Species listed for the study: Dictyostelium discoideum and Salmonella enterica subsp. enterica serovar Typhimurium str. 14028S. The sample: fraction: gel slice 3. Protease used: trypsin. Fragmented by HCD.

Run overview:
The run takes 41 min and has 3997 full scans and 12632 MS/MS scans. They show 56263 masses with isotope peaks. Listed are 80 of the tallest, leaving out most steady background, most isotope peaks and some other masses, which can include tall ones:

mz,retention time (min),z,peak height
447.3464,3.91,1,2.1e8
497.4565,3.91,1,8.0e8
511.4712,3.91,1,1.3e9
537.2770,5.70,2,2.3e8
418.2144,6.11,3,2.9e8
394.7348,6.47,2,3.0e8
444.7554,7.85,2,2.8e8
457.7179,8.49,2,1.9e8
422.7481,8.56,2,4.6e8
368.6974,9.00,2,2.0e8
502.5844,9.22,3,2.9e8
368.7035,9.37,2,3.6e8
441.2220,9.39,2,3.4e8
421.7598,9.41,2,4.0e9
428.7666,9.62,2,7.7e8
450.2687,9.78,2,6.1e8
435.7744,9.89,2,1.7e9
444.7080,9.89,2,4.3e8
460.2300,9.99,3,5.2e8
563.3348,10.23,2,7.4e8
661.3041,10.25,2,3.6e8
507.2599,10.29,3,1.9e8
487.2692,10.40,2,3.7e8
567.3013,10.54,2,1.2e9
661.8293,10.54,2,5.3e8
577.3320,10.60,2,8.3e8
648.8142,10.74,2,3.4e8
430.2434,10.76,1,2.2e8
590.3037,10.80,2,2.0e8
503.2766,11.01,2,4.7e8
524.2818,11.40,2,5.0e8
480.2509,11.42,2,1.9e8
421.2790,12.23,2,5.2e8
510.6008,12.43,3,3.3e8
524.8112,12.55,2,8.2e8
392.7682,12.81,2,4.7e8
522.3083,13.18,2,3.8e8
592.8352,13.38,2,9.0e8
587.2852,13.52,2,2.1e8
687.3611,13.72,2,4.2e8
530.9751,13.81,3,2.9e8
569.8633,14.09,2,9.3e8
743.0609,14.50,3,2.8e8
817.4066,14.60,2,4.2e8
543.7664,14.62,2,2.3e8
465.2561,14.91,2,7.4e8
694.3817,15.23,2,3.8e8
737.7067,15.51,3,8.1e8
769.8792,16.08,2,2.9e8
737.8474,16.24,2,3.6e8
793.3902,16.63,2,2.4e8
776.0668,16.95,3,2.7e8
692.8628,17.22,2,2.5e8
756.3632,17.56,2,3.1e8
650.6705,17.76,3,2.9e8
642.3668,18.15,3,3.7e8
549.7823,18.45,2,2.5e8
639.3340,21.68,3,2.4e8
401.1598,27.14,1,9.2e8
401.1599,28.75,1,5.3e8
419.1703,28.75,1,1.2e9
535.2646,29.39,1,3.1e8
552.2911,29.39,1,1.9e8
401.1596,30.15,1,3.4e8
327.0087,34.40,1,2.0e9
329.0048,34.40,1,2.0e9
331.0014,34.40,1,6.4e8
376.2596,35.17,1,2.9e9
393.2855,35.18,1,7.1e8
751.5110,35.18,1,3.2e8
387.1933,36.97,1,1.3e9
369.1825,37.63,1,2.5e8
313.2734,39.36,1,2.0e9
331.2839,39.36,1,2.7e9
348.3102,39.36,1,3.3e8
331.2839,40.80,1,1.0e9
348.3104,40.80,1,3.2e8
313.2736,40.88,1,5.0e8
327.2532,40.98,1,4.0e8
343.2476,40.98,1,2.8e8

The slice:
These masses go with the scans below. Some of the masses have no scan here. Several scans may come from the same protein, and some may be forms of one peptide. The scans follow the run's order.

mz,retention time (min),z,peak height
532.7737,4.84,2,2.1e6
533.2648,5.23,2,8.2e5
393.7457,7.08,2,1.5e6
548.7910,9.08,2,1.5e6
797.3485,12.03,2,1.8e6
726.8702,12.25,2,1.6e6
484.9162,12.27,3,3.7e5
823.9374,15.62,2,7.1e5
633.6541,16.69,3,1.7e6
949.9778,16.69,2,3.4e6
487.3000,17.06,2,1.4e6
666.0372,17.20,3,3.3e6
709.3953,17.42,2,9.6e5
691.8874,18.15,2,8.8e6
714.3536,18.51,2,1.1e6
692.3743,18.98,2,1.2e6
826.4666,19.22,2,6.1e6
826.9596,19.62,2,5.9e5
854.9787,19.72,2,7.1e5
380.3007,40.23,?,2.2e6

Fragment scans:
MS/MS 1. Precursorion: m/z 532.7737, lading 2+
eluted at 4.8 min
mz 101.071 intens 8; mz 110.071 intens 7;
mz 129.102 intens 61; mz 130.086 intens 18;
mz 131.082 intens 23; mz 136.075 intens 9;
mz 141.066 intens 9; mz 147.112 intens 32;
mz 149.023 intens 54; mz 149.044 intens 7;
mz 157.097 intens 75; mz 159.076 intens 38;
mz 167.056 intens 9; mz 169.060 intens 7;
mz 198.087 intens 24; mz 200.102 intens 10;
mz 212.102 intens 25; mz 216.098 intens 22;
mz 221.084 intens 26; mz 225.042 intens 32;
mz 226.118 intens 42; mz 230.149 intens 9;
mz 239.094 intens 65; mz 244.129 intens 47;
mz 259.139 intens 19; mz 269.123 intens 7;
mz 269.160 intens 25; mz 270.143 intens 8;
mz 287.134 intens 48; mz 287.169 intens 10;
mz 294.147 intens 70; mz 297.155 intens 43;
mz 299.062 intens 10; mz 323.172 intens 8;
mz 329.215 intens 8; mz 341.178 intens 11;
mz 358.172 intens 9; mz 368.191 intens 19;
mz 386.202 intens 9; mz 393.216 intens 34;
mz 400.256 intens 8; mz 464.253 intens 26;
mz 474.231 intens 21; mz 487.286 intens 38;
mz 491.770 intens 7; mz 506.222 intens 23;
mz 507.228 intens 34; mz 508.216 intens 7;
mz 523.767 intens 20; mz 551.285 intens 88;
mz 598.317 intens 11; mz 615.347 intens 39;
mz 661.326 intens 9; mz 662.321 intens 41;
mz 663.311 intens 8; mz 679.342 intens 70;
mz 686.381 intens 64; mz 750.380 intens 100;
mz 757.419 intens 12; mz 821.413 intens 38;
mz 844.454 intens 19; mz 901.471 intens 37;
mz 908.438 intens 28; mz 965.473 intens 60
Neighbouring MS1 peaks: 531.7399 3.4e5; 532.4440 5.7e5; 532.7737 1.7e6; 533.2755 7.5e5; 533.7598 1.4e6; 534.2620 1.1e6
Best candidate: VGSAAQSAVM[+15.9949]K
Match probability: 0.99
Protein: ATP synthase subunit alpha, mitochondrial (atp1, Q9XPJ9)
Ion assignments:
- 147.112: y1
- 294.147: y2
- 393.216: y3
- 464.253: y4
- 551.285: y5
- 679.342: y6
- 750.380: y7
- 821.413: y8
- 965.473: y10
- 157.097: b2
- 244.129: b3
- 386.202: b5
- 130.086: y1-NH3
- 230.149: y2-CH4SO
- 329.215: y3-CH4SO
- 400.256: y4-CH4SO
- 487.286: y5-CH4SO
- 615.347: y6-CH4SO
- 661.326: y6-H2O
- 662.321: y6-NH3
- 686.381: y7-CH4SO
- 757.419: y8-CH4SO
- 844.454: y9-CH4SO
- 901.471: y10-CH4SO
- 474.231: y10-H2O++
- 226.118: b3-H2O
- 297.155: b4-H2O
- 368.191: b5-H2O
- 129.102: a2
- 523.767: prec-H2O++
- 131.082: internal SA-CO
- 141.066: internal SA-H2O
- 159.076: internal SA
- 198.087: internal QS-H2O
- 200.102: internal AQ
- 216.098: internal QS
- 269.123: internal AQS-H2O
- 287.134: internal AQS
- 358.172: internal SAAQ
- 101.071: Q immonium

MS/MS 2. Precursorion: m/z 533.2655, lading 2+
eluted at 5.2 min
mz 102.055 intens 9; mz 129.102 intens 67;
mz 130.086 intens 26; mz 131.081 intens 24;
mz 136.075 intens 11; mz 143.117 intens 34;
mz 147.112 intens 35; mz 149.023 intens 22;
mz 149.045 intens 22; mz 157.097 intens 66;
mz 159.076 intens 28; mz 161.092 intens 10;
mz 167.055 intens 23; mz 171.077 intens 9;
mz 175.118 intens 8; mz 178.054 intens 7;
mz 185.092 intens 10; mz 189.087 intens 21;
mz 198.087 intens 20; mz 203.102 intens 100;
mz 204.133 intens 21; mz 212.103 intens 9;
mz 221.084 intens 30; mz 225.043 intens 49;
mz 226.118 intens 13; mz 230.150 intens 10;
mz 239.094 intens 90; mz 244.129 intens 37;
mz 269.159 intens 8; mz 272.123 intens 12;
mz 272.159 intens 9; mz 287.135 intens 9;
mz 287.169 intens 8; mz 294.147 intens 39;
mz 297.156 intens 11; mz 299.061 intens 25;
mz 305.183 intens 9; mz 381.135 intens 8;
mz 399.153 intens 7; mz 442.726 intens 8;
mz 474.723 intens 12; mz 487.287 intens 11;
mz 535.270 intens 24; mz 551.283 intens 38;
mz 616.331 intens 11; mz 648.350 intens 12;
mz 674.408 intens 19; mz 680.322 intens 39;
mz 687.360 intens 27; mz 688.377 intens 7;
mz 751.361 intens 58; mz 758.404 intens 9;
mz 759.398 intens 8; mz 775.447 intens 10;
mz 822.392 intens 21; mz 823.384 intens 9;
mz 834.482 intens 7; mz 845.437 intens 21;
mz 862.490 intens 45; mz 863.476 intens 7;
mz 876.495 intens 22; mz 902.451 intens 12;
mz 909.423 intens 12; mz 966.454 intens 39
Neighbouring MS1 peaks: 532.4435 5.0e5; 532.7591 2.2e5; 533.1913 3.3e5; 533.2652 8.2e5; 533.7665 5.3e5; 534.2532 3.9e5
Against scan 1, this peptide measures about 0.98 Da heavier. The peaks in common include scan 1's b2, b3, y1, y2 and y5. Moved by the same mass: that scan's y6 to 680.322, y7 to 751.361, y8 to 822.392, y10 to 966.454.
Best candidate: VGSAAQ[+0.9840]SAVM[+15.9949]K
Match probability: 0.99
Protein: ATP synthase subunit alpha, mitochondrial (atp1, Q9XPJ9)
Ion assignments:
- 147.112: y1
- 294.147: y2
- 551.283: y5
- 680.322: y6
- 751.361: y7
- 822.392: y8
- 909.423: y9
- 966.454: y10
- 157.097: b2
- 244.129: b3
- 130.086: y1-NH3
- 230.150: y2-CH4SO
- 487.287: y5-CH4SO
- 616.331: y6-CH4SO
- 687.360: y7-CH4SO
- 758.404: y8-CH4SO
- 845.437: y9-CH4SO
- 902.451: y10-CH4SO
- 474.723: y10-H2O++
- 226.118: b3-H2O
- 297.156: b4-H2O
- 129.102: a2
- 272.123: internal AAQ[+0.9840]
- 287.135: internal GSAA

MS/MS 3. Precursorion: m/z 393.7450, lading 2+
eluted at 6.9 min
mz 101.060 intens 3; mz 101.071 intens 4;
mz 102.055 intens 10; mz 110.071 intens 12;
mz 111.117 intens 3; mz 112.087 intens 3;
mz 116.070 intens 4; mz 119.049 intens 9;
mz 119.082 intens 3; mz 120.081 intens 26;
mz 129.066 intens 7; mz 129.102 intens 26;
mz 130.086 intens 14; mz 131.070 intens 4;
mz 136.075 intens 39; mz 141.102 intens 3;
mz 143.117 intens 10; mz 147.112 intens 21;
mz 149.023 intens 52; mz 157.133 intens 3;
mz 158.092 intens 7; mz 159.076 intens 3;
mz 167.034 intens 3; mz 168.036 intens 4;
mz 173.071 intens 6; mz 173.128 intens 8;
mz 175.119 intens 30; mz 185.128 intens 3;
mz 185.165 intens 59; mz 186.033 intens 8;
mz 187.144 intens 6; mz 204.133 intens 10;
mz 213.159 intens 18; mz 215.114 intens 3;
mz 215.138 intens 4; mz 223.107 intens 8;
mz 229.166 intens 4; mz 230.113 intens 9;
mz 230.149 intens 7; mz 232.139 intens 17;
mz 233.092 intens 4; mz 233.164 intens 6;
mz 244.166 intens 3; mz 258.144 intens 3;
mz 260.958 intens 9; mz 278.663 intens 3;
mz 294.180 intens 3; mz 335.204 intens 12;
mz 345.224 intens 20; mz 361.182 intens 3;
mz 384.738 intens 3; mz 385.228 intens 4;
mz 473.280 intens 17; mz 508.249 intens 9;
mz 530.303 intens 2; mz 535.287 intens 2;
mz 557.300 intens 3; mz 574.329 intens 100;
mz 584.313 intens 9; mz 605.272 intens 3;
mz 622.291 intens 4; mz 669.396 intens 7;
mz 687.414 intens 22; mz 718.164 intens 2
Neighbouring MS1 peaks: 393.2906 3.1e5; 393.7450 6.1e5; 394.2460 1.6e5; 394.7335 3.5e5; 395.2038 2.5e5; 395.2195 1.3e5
Best candidate: VLTQIGR
Match probability: 0.99
Protein: Elongator complex protein 1 (elp1, Q54Q66)
Ion assignments:
- 175.119: y1
- 232.139: y2
- 345.224: y3
- 473.280: y4
- 574.329: y5
- 687.414: y6
- 213.159: b2
- 158.092: y1-NH3
- 215.114: y2-NH3
- 557.300: y5-NH3
- 278.663: y5-H2O++
- 669.396: y6-H2O
- 335.204: y6-H2O++
- 185.165: a2
- 384.738: prec-H2O++
- 385.228: prec-NH3++
- 187.144: internal LT-CO
- 215.138: internal LT
- 230.113: internal TQ
- 101.071: Q immonium
- 112.087: R-NH3 immonium

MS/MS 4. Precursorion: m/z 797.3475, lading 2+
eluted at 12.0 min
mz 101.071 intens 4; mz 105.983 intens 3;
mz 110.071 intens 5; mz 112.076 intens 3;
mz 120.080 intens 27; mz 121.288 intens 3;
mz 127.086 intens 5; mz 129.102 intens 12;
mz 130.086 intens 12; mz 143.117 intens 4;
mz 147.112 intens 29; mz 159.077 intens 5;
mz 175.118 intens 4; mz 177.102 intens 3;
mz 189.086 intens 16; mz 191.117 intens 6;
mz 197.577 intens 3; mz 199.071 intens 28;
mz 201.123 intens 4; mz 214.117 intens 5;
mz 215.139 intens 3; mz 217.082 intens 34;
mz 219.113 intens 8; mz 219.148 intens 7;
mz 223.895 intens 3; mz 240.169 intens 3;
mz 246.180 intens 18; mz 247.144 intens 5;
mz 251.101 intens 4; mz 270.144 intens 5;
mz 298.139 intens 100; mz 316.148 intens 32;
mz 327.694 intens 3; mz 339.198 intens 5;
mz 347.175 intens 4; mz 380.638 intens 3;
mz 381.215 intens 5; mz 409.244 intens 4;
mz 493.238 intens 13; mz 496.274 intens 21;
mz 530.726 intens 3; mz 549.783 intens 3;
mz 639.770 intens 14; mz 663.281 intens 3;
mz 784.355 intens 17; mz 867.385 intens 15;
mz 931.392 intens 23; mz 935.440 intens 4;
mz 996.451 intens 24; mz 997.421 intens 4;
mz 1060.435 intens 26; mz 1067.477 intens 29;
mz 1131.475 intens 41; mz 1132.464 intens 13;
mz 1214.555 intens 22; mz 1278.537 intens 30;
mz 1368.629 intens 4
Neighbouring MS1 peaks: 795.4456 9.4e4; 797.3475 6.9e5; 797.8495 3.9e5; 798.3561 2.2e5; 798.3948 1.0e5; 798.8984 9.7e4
Best candidate: DTVFAEM[+15.9949]C[+57.0215]QSYVK
Match probability: 0.99
Protein: ATP synthase subunit alpha, mitochondrial (atp1, Q9XPJ9)
Ion assignments:
- 147.112: y1
- 246.180: y2
- 409.244: y3
- 496.274: y4
- 784.355: y6
- 931.392: y7
- 1060.435: y8
- 530.726: y8++
- 1131.475: y9
- 1278.537: y10
- 639.770: y10++
- 217.082: b2
- 316.148: b3
- 663.281: b6
- 129.102: y1-H2O
- 130.086: y1-NH3
- 1067.477: y9-CH4SO
- 199.071: b2-H2O
- 298.139: b3-H2O
- 189.086: a2
- 191.117: internal FA-CO
- 201.123: internal TV
- 219.113: internal FA
- 219.148: internal VF-CO
- 247.144: internal VF
- 251.101: internal SY
- 101.071: Q immonium
- 120.080: F immonium

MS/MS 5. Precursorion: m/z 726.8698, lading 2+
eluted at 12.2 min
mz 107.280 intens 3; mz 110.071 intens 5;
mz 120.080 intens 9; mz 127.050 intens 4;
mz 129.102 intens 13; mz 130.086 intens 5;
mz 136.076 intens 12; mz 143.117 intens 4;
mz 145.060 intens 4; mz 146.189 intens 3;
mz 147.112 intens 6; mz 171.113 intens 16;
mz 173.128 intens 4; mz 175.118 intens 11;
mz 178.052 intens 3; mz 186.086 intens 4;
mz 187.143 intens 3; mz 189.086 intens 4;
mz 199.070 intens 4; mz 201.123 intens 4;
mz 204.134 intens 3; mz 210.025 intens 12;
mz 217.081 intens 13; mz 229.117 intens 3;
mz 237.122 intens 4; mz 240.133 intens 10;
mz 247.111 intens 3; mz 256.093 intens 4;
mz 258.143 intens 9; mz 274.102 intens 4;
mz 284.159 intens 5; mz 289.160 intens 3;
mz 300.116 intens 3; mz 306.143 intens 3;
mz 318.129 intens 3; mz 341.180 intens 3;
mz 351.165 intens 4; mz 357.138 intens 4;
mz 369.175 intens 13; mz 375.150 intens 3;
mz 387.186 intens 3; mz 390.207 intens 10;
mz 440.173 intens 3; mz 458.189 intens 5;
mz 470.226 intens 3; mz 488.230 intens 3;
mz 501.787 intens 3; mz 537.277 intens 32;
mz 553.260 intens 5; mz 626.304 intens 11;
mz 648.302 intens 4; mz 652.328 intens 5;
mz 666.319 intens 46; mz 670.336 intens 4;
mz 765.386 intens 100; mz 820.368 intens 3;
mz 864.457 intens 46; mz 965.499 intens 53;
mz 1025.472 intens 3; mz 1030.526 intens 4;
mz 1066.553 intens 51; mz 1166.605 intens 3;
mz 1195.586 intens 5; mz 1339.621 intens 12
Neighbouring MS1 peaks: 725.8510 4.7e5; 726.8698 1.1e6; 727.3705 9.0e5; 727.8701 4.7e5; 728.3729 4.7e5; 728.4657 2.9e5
Best candidate: LGSETTVVEFTNR
Match probability: 0.99
Protein: Dihydrolipoyl dehydrogenase, mitochondrial (lpd, Q54EW8)
Ion assignments:
- 175.118: y1
- 289.160: y2
- 390.207: y3
- 537.277: y4
- 666.319: y5
- 765.386: y6
- 864.457: y7
- 965.499: y8
- 1066.553: y9
- 1195.586: y10
- 670.336: y12++
- 171.113: b2
- 258.143: b3
- 387.186: b4
- 488.230: b5
- 648.302: y5-H2O
- 240.133: b3-H2O
- 369.175: b4-H2O
- 470.226: b5-H2O
- 143.117: a2
- 127.050: internal GS-H2O
- 145.060: internal GS
- 173.128: internal TV-CO
- 189.086: internal SE-CO
- 199.070: internal SE-H2O
- 201.123: internal TV
- 217.081: internal SE
- 229.117: internal VE
- 256.093: internal GSE-H2O
- 274.102: internal GSE
- 300.116: internal SET-H2O
- 318.129: internal SET
- 375.150: internal GSET
- 120.080: F immonium

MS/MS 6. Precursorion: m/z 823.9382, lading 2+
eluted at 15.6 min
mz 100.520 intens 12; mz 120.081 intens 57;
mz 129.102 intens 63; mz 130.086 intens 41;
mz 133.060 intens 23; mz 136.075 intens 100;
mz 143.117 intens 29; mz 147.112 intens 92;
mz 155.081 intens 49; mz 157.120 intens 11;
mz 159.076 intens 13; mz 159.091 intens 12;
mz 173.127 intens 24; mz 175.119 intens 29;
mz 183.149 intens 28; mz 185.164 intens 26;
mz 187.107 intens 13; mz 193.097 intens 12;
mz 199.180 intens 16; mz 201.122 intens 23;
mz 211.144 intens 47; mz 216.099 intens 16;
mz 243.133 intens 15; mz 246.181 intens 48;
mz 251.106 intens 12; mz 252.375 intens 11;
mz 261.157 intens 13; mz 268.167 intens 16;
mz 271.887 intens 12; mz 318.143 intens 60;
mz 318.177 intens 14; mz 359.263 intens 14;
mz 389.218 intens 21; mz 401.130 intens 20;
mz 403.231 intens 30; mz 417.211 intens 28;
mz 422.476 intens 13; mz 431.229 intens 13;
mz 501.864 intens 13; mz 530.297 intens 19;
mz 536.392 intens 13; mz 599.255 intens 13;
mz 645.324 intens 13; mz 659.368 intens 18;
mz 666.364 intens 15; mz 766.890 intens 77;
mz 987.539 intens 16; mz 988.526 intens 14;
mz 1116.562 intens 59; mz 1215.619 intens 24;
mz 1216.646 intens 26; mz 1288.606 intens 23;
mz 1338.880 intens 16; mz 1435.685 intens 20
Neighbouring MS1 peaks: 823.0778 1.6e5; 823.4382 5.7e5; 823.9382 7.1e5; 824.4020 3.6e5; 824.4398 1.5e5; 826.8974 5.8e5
Best candidate: LPGYVEEEQIEIVK picked at isotope +1
Match probability: 0.99
Protein: Lon protease homolog, mitochondrial 1 (DDB_G0278063, Q54YV4)
Ion assignments:
- 147.112: y1
- 246.181: y2
- 359.263: y3
- 987.539: y8
- 1116.562: y9
- 766.890: y13++
- 211.144: b2
- 268.167: b3
- 431.229: b4
- 530.297: b5
- 129.102: y1-H2O
- 130.086: y1-NH3
- 183.149: a2
- 403.231: a4
- 318.143: internal PGY
- 417.211: internal PGYV
- 136.075: Y immonium

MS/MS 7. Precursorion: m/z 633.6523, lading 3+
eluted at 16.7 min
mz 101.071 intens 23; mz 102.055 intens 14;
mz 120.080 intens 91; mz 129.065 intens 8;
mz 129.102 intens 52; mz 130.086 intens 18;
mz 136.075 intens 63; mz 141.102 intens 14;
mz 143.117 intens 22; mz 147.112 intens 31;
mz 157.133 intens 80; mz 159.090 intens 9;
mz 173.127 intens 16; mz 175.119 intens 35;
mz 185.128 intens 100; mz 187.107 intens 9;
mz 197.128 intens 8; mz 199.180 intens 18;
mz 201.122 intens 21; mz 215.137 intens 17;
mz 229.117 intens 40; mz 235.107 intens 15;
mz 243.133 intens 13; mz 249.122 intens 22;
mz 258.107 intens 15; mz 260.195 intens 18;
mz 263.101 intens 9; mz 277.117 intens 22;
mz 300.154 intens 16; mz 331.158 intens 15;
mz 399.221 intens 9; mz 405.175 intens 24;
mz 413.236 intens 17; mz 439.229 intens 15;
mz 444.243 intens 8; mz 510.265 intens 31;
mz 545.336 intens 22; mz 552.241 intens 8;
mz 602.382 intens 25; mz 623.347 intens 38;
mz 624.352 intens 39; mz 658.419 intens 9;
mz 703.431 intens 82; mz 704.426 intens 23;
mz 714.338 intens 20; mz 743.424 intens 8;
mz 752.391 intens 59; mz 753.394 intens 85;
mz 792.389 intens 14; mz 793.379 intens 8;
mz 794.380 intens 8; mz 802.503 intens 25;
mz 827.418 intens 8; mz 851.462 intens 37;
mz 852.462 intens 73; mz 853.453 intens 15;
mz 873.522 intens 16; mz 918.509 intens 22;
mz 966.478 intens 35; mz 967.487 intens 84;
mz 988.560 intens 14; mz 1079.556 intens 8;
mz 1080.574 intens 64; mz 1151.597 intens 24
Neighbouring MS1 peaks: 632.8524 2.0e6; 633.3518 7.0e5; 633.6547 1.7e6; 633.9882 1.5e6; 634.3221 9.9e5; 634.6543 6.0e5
Best candidate: FEQFSSNADAVTTQILK
Match probability: 0.99
Protein: ATP synthase subunit alpha, mitochondrial (atp1, Q9XPJ9)
Ion assignments:
- 147.112: y1
- 260.195: y2
- 602.382: y5
- 703.431: y6
- 802.503: y7
- 988.560: y9
- 277.117: b2
- 405.175: b3
- 552.241: b4
- 129.102: y1-H2O
- 130.086: y1-NH3
- 249.122: a2
- 258.107: internal ADA
- 331.158: internal TTQ
- 444.243: internal TTQI
- 101.071: Q immonium
- 102.055: E immonium
- 120.080: F immonium

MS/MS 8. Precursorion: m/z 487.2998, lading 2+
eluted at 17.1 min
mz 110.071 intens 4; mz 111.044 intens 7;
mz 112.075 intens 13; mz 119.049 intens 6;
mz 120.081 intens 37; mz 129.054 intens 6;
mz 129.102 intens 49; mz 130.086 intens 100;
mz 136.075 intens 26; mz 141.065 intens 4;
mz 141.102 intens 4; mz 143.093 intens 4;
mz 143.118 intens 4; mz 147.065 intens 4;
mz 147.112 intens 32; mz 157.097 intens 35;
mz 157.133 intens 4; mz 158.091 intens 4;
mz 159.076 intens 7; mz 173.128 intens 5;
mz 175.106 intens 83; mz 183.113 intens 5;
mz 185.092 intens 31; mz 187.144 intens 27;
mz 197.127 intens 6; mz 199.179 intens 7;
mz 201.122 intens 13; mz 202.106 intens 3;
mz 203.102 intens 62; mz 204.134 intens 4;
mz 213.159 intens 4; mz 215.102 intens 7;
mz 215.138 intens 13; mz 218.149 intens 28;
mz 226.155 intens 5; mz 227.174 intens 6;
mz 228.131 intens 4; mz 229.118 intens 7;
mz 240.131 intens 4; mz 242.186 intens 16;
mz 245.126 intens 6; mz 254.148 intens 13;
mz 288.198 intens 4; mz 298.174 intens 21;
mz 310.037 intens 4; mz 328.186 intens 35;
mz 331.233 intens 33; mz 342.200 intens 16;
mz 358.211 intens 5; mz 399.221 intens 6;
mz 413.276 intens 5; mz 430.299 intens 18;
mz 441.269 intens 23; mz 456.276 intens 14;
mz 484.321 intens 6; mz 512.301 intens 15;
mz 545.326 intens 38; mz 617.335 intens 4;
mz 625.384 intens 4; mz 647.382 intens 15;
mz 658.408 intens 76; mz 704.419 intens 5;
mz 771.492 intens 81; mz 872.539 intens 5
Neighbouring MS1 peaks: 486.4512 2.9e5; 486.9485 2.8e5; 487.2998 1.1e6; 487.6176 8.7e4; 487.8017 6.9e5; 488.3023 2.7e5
Best candidate: TTLLDVLAK
Match probability: 0.99
Protein: ABC transporter G family member 9 (abcG9, Q8T683) (or a close relative)
Ion assignments:
- 147.112: y1
- 218.149: y2
- 331.233: y3
- 430.299: y4
- 545.326: y5
- 658.408: y6
- 771.492: y7
- 872.539: y8
- 203.102: b2
- 129.102: y1-H2O
- 130.086: y1-NH3
- 201.122: y2-NH3
- 413.276: y4-NH3
- 185.092: b2-H2O
- 298.174: b3-H2O
- 175.106: a2
- 187.144: internal TL-CO
- 197.127: internal TL-H2O
- 199.179: internal LL-CO
- 213.159: internal VL
- 215.102: internal DV
- 215.138: internal TL
- 227.174: internal LL
- 229.118: internal LD
- 328.186: internal LDV
- 342.200: internal LLD
- 399.221: internal DVLA
- 441.269: internal LLDV

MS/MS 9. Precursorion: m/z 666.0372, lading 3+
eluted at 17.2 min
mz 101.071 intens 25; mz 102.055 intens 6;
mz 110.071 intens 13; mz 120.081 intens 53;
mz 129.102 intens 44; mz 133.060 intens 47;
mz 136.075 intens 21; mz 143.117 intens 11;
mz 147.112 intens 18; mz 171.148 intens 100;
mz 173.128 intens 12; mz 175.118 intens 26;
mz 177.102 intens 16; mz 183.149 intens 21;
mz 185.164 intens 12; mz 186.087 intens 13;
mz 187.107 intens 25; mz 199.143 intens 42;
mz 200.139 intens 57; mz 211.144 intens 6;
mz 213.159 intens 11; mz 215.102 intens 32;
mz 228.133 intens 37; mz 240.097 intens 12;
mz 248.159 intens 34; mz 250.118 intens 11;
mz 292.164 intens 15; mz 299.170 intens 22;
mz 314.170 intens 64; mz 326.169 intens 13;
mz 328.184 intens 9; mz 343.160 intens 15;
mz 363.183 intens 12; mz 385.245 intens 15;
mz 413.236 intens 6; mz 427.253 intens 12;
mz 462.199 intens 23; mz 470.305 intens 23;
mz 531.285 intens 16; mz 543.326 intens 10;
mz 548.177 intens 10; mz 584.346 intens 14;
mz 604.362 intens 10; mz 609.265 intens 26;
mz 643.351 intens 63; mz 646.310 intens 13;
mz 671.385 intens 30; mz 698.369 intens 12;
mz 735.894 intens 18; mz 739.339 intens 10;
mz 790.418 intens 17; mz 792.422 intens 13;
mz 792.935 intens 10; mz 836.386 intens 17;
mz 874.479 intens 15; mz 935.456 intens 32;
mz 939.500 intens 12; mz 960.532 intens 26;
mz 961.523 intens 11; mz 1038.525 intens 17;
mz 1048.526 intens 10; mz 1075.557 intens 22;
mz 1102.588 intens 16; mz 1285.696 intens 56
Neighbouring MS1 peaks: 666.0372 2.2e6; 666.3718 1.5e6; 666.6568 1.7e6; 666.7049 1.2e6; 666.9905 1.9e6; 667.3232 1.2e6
Best candidate: VVDVLGQPIDGLGELKDTK
Match probability: 0.99
Protein: ATP synthase subunit alpha, mitochondrial (atp1, Q9XPJ9)
Ion assignments:
- 147.112: y1
- 248.159: y2
- 363.183: y3
- 604.362: y5
- 790.418: y7
- 960.532: y9
- 1075.557: y10
- 1285.696: y12
- 643.351: y12++
- 735.894: y14++
- 199.143: b2
- 314.170: b3
- 413.236: b4
- 129.102: y1-H2O
- 698.369: y13-H2O++
- 171.148: a2
- 385.245: a4
- 228.133: internal GLG
- 299.170: internal LGQ
- 326.169: internal PID
- 328.184: internal DVL
- 343.160: internal DGLG
- 427.253: internal VDVL
- 101.071: Q immonium
- 102.055: E immonium

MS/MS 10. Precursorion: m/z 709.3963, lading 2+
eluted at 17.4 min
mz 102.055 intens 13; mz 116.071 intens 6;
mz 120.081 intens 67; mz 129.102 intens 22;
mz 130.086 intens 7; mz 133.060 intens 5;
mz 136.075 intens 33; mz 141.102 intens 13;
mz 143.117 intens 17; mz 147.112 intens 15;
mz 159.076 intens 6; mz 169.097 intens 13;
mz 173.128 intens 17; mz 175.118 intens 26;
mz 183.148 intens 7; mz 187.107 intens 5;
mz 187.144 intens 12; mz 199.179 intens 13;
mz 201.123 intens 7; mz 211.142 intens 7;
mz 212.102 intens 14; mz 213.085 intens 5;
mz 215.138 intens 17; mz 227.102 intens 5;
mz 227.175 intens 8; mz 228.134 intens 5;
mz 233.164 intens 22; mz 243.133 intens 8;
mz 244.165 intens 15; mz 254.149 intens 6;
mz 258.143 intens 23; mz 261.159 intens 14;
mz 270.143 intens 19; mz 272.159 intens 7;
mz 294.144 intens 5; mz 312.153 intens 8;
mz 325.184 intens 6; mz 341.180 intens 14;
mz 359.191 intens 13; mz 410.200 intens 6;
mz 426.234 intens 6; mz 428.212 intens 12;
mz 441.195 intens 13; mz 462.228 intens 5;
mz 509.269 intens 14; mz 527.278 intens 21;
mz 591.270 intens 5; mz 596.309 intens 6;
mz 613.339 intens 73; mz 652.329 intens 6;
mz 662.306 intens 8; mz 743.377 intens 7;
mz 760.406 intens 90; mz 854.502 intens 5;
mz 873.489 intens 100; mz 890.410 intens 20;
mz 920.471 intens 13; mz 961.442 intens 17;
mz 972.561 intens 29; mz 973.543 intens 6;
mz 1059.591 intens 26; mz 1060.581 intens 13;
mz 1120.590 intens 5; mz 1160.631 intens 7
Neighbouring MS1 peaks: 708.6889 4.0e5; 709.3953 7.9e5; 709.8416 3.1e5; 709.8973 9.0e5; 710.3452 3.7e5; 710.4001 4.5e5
Best candidate: SGLTSVIFPINNR
Match probability: 0.99
Protein: Lon protease homolog, mitochondrial 1 (DDB_G0278063, Q54YV4)
Ion assignments:
- 175.118: y1
- 613.339: y5
- 760.406: y6
- 873.489: y7
- 972.561: y8
- 1059.591: y9
- 1160.631: y10
- 258.143: b3
- 359.191: b4
- 596.309: y5-NH3
- 743.377: y6-NH3
- 341.180: b4-H2O
- 428.212: b5-H2O
- 527.278: b6-H2O
- 169.097: internal SV-H2O
- 183.148: internal PI-CO
- 187.107: internal SV
- 187.144: internal LT-CO
- 211.142: internal PI
- 215.138: internal LT
- 228.134: internal IN
- 233.164: internal IF-CO
- 254.149: internal GLT-H2O
- 261.159: internal IF
- 272.159: internal GLT
- 325.184: internal PIN
- 120.081: F immonium

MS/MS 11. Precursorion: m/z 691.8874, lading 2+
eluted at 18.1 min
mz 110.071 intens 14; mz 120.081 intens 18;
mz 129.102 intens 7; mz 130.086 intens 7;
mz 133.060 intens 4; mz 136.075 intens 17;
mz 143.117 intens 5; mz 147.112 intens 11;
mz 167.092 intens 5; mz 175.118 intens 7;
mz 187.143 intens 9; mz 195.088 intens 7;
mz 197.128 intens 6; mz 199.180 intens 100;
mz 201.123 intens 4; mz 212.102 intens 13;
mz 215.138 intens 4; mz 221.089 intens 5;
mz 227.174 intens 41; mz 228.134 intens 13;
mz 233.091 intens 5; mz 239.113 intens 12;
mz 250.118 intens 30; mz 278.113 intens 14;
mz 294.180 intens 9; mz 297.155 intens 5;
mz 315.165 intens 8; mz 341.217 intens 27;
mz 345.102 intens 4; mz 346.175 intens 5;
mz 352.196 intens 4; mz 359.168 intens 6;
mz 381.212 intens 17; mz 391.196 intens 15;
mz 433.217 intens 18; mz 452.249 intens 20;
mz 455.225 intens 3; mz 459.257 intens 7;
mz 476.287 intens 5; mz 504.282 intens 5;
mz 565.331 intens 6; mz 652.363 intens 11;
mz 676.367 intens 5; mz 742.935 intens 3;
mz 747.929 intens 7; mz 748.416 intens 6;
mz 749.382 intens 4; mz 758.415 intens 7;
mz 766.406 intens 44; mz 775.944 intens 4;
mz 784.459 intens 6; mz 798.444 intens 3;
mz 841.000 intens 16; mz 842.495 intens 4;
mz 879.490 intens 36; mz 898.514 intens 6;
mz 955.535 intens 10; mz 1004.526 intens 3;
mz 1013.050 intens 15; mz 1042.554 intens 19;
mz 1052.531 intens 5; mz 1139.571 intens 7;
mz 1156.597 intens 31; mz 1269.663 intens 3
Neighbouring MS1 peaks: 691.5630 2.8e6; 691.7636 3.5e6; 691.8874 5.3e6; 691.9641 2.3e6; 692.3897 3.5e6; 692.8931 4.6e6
Best candidate: LLNYINSIASFK
Match probability: 0.99
Protein: ATP synthase subunit alpha, mitochondrial (atp1, Q9XPJ9)
Ion assignments:
- 147.112: y1
- 294.180: y2
- 381.212: y3
- 452.249: y4
- 565.331: y5
- 652.363: y6
- 766.406: y7
- 879.490: y8
- 1042.554: y9
- 1156.597: y10
- 227.174: b2
- 341.217: b3
- 504.282: b4
- 129.102: y1-H2O
- 130.086: y1-NH3
- 749.382: y7-NH3
- 1139.571: y10-NH3
- 199.180: a2
- 476.287: a4
- 201.123: internal SI
- 228.134: internal LN
- 250.118: internal NY-CO
- 278.113: internal NY
- 297.155: internal INS-H2O
- 315.165: internal INS
- 391.196: internal LNY
- 120.081: F immonium
- 136.075: Y immonium

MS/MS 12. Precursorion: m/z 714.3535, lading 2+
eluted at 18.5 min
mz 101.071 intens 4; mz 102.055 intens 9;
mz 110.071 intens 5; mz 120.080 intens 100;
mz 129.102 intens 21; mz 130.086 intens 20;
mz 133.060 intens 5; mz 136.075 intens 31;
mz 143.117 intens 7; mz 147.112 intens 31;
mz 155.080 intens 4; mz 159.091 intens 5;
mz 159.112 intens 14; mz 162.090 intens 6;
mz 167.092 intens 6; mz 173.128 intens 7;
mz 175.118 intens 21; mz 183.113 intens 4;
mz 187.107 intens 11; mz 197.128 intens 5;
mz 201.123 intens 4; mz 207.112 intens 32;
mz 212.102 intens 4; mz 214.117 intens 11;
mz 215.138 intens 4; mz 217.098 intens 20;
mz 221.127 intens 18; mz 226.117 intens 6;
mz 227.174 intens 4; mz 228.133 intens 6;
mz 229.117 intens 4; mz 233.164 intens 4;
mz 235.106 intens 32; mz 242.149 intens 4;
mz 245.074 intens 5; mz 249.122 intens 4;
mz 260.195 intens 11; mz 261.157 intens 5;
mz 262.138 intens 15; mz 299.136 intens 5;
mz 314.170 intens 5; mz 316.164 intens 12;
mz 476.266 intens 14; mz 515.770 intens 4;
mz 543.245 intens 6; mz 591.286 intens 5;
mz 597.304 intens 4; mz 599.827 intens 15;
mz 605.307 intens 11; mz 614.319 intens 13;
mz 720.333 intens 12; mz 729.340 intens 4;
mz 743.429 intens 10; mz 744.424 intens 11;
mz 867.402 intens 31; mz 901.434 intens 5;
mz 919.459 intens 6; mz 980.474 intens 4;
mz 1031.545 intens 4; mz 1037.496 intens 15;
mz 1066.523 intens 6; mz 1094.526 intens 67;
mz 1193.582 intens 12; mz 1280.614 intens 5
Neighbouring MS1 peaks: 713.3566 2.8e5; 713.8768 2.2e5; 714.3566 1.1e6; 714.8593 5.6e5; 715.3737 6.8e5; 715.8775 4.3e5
Best candidate: FSVGGLFDESEIK
Match probability: 0.99
Protein: Lon protease homolog, mitochondrial 1 (DDB_G0278063, Q54YV4)
Ion assignments:
- 147.112: y1
- 260.195: y2
- 476.266: y4
- 605.307: y5
- 720.333: y6
- 867.402: y7
- 980.474: y8
- 1037.496: y9
- 1094.526: y10
- 1193.582: y11
- 597.304: y11++
- 1280.614: y12
- 235.106: b2
- 129.102: y1-H2O
- 130.086: y1-NH3
- 217.098: b2-H2O
- 316.164: b3-H2O
- 207.112: a2
- 159.112: internal SV-CO
- 187.107: internal SV
- 214.117: internal VGG
- 228.133: internal GGL
- 233.164: internal LF-CO
- 245.074: internal DE
- 261.157: internal LF
- 102.055: E immonium
- 120.080: F immonium

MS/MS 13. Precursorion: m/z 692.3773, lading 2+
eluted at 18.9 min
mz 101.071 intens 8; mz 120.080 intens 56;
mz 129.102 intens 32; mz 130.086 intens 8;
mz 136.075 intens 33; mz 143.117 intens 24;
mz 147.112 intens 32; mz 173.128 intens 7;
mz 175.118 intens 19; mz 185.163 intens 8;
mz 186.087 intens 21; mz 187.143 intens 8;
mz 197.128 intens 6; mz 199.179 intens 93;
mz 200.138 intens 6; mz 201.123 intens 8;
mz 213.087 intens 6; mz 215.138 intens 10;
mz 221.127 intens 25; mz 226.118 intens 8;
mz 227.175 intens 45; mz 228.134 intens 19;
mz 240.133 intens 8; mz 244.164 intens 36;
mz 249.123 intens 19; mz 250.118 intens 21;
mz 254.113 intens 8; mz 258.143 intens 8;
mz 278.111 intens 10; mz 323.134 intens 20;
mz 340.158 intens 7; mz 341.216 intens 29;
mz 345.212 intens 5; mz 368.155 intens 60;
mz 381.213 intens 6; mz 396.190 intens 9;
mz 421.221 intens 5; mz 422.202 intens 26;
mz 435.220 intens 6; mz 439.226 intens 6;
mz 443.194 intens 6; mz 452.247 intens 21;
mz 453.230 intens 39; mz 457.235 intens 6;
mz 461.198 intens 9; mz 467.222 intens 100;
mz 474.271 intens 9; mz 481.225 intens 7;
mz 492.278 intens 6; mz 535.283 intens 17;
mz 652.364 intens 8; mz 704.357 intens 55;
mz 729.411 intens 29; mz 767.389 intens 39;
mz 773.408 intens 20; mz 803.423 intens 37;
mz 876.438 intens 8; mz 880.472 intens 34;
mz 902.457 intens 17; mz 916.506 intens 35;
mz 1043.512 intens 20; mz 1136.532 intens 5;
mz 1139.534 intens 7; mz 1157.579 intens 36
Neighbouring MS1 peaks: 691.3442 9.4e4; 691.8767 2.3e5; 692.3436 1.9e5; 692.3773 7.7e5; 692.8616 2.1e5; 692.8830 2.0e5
Relative to scan 11, this peptide measures about 0.98 Da heavier. The peaks in common include that scan's b2, b3, y1, y3, y4 and y6. Shifted by that mass: that scan's y7 to 767.389, y8 to 880.472, y10 to 1157.579.
Best candidate: LLNYIN[+0.9840]SIASFK
Match probability: 0.99
Protein: ATP synthase subunit alpha, mitochondrial (atp1, Q9XPJ9)
Ion assignments:
- 147.112: y1
- 381.213: y3
- 452.247: y4
- 652.364: y6
- 767.389: y7
- 880.472: y8
- 1157.579: y10
- 227.175: b2
- 341.216: b3
- 129.102: y1-H2O
- 130.086: y1-NH3
- 435.220: y4-NH3
- 199.179: a2
- 120.080: F immonium
- 136.075: Y immonium

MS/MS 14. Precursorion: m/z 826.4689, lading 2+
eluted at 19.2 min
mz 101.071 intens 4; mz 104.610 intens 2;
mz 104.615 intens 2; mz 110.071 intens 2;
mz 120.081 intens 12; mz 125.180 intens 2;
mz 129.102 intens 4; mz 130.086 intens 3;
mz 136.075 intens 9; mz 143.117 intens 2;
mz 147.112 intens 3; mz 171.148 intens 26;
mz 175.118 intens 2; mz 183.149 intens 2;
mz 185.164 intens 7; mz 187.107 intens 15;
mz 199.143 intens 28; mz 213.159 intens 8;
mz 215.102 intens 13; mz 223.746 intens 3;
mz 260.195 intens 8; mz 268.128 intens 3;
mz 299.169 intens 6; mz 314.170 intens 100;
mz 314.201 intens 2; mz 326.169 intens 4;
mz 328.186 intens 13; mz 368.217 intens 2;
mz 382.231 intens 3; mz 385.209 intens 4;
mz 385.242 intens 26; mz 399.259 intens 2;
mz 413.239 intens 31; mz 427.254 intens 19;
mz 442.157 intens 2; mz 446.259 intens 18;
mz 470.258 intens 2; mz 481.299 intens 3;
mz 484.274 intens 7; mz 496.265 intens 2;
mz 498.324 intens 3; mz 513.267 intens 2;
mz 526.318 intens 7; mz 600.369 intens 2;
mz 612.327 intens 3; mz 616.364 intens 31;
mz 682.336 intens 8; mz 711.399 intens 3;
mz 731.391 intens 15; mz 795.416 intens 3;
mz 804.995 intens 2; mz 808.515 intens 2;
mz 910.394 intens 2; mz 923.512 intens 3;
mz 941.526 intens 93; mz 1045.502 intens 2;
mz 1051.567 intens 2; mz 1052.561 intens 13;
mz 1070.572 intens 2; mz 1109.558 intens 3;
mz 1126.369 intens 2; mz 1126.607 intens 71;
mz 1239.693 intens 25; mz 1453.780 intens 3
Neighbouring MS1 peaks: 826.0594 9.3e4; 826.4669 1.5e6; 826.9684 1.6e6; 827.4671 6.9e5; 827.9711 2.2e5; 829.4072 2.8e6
Against scan 9, the neutral mass is about 344.17 Da lighter. Shared peaks include that scan's b2, b3, b4 and y1. Moved by the same mass: that scan's y5 to 260.195 (y2 here), y7 to 446.259 (y4 here), y9 to 616.364 (y6 here), y10 to 731.391 (y7 here), y12 to 941.526 (y9 here).
Best candidate: VVDVLGQPIDGLGELK
Match probability: 0.99
Protein: ATP synthase subunit alpha, mitochondrial (atp1, Q9XPJ9)
Ion assignments:
- 147.112: y1
- 260.195: y2
- 446.259: y4
- 616.364: y6
- 731.391: y7
- 941.526: y9
- 1126.607: y11
- 1239.693: y12
- 1453.780: y14
- 199.143: b2
- 314.170: b3
- 413.239: b4
- 526.318: b5
- 711.399: b7
- 129.102: y1-H2O
- 130.086: y1-NH3
- 923.512: y9-H2O
- 1051.567: y10-H2O
- 1052.561: y10-NH3
- 171.148: a2
- 385.242: a4
- 498.324: a5
- 185.164: internal VL-CO
- 187.107: internal VD-CO
- 213.159: internal VL
- 215.102: internal VD
- 299.169: internal LGQ
- 326.169: internal PID
- 328.186: internal DVL
- 385.209: internal DVLG
- 427.254: internal VDVL
- 101.071: Q immonium

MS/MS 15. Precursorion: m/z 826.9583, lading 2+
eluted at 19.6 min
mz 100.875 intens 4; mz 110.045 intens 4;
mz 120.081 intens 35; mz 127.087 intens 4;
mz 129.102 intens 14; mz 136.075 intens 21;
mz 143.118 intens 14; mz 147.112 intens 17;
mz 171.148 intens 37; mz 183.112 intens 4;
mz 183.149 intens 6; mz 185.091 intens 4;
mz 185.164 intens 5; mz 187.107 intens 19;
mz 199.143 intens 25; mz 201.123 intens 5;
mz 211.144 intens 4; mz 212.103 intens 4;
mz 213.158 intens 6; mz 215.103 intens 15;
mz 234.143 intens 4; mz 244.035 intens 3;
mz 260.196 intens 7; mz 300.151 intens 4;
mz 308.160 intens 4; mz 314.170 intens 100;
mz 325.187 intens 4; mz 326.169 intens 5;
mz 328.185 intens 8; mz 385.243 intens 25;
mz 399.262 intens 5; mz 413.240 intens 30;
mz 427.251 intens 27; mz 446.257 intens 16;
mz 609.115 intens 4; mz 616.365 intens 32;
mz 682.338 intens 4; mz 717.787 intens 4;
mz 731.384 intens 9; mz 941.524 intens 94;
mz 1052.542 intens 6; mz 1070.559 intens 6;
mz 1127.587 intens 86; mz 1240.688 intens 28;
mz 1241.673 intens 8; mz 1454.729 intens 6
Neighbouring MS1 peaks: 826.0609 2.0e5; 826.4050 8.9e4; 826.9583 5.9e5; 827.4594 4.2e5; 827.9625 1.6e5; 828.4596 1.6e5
Against scan 14, this peptide measures about 0.98 Da heavier. Recurring here: scan 14's b3, b4, y1, y2, y4, y6, y7 and y9. Shifted by that mass: scan 14's y11 to 1127.587, y12 to 1240.688.
Best candidate: VVDVLGQ[+0.9840]PIDGLGELK
Match probability: 0.99
Protein: ATP synthase subunit alpha, mitochondrial (atp1, Q9XPJ9)
Ion assignments:
- 147.112: y1
- 260.196: y2
- 446.257: y4
- 616.365: y6
- 731.384: y7
- 941.524: y9
- 1070.559: y10
- 1127.587: y11
- 1240.688: y12
- 199.143: b2
- 314.170: b3
- 413.240: b4
- 129.102: y1-H2O
- 1052.542: y10-H2O
- 171.148: a2
- 385.243: a4
- 183.149: internal PI-CO
- 185.164: internal VL-CO
- 187.107: internal VD-CO
- 211.144: internal PI
- 213.158: internal VL
- 215.103: internal VD
- 300.151: internal LGQ[+0.9840]
- 326.169: internal PID
- 328.185: internal DVL
- 427.251: internal VDVL

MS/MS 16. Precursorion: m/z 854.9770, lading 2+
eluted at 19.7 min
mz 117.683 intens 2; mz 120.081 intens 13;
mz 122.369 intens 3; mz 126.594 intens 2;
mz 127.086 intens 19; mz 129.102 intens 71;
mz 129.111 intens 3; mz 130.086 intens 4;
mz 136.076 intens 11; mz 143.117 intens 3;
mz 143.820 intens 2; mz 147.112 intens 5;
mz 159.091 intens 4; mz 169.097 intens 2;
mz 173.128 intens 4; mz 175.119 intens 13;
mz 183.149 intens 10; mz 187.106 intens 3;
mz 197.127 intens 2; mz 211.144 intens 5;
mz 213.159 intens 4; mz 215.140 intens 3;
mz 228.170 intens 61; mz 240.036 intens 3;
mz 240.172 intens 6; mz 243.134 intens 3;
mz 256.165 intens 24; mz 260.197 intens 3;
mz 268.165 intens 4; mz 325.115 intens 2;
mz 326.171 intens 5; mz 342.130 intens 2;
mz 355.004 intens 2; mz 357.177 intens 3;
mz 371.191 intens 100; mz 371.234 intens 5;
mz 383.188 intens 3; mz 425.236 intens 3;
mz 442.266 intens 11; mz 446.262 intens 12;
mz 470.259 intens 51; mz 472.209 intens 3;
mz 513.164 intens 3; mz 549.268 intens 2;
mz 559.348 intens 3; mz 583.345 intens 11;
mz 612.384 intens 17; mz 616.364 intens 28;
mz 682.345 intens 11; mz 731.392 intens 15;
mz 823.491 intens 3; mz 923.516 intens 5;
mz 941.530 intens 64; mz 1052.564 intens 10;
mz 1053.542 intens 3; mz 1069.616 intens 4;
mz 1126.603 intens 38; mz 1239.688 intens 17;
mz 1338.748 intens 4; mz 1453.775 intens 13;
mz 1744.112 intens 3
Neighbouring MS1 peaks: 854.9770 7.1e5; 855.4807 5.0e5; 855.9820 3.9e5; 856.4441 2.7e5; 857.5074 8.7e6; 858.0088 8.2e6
Compared with scan 14, the neutral mass is about 57.02 Da heavier. The peaks in common include that scan's y2, y4, y6, y7, y9, y11, y12 and y14. Moved by the same mass: scan 14's b2 to 256.165, b3 to 371.191, b4 to 470.259, b5 to 583.345.
Best candidate: [+57.0215]-VVDVLGQPIDGLGELK
Match probability: 0.70
Protein: ATP synthase subunit alpha, mitochondrial (atp1, Q9XPJ9), if the peptide is right
Ion assignments:
- 147.112: y1
- 260.197: y2
- 446.262: y4
- 559.348: y5
- 616.364: y6
- 731.392: y7
- 941.530: y9
- 1126.603: y11
- 1239.688: y12
- 1338.748: y13
- 1453.775: y14
- 256.165: b2
- 371.191: b3
- 470.259: b4
- 583.345: b5
- 130.086: y1-NH3
- 371.234: y3-H2O
- 923.516: y9-H2O
- 1052.564: y10-NH3
- 129.102: a1
- 228.170: a2
- 442.266: a4
- 183.149: internal PI-CO
- 211.144: internal PI
- 213.159: internal VL
- 215.140: internal EL-CO
- 243.134: internal EL
- 326.171: internal PID
- 357.177: internal GLGE
- 383.188: internal PIDG

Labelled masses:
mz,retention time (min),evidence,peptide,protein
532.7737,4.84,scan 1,VGSAAQSAVM[+15.9949]K,atp1
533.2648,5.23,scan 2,VGSAAQ[+0.9840]SAVM[+15.9949]K,atp1
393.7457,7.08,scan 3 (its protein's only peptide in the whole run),VLTQIGR,elp1 (rests on one peptide)
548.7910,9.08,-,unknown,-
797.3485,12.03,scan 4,DTVFAEM[+15.9949]C[+57.0215]QSYVK,atp1
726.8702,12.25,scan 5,LGSETTVVEFTNR,lpd
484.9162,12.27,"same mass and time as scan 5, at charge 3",LGSETTVVEFTNR,lpd
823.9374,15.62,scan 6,LPGYVEEEQIEIVK picked at isotope +1,DDB_G0278063
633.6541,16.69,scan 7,FEQFSSNADAVTTQILK,atp1
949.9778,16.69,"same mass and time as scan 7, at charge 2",FEQFSSNADAVTTQILK,atp1
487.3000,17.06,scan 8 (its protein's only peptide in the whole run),TTLLDVLAK,abcG9 (or a close relative) (rests on one peptide)
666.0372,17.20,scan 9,VVDVLGQPIDGLGELKDTK,atp1
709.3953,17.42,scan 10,SGLTSVIFPINNR,DDB_G0278063
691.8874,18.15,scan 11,LLNYINSIASFK,atp1
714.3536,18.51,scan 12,FSVGGLFDESEIK,DDB_G0278063
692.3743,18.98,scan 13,LLNYIN[+0.9840]SIASFK,atp1
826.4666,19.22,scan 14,VVDVLGQPIDGLGELK,atp1
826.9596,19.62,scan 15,VVDVLGQ[+0.9840]PIDGLGELK,atp1
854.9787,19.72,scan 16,[+57.0215]-VVDVLGQPIDGLGELK (uncertain),"atp1, if the peptide is right"
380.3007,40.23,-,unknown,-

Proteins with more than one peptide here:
- Scans 1, 2, 4, 7, 9, 11, 13, 14 and 15: 6 peptides of ATP synthase subunit alpha, mitochondrial (atp1, Q9XPJ9). These scans cover residues 123-141, 386-396, 415-431, 480-491 and 507-519 of its 519 residues. Scan 16 may belong here too.
- Scans 6, 10 and 12: 3 peptides of Lon protease homolog, mitochondrial 1 (DDB_G0278063, Q54YV4). These scans cover residues 535-547, 646-659 and 901-913 of its 956 residues.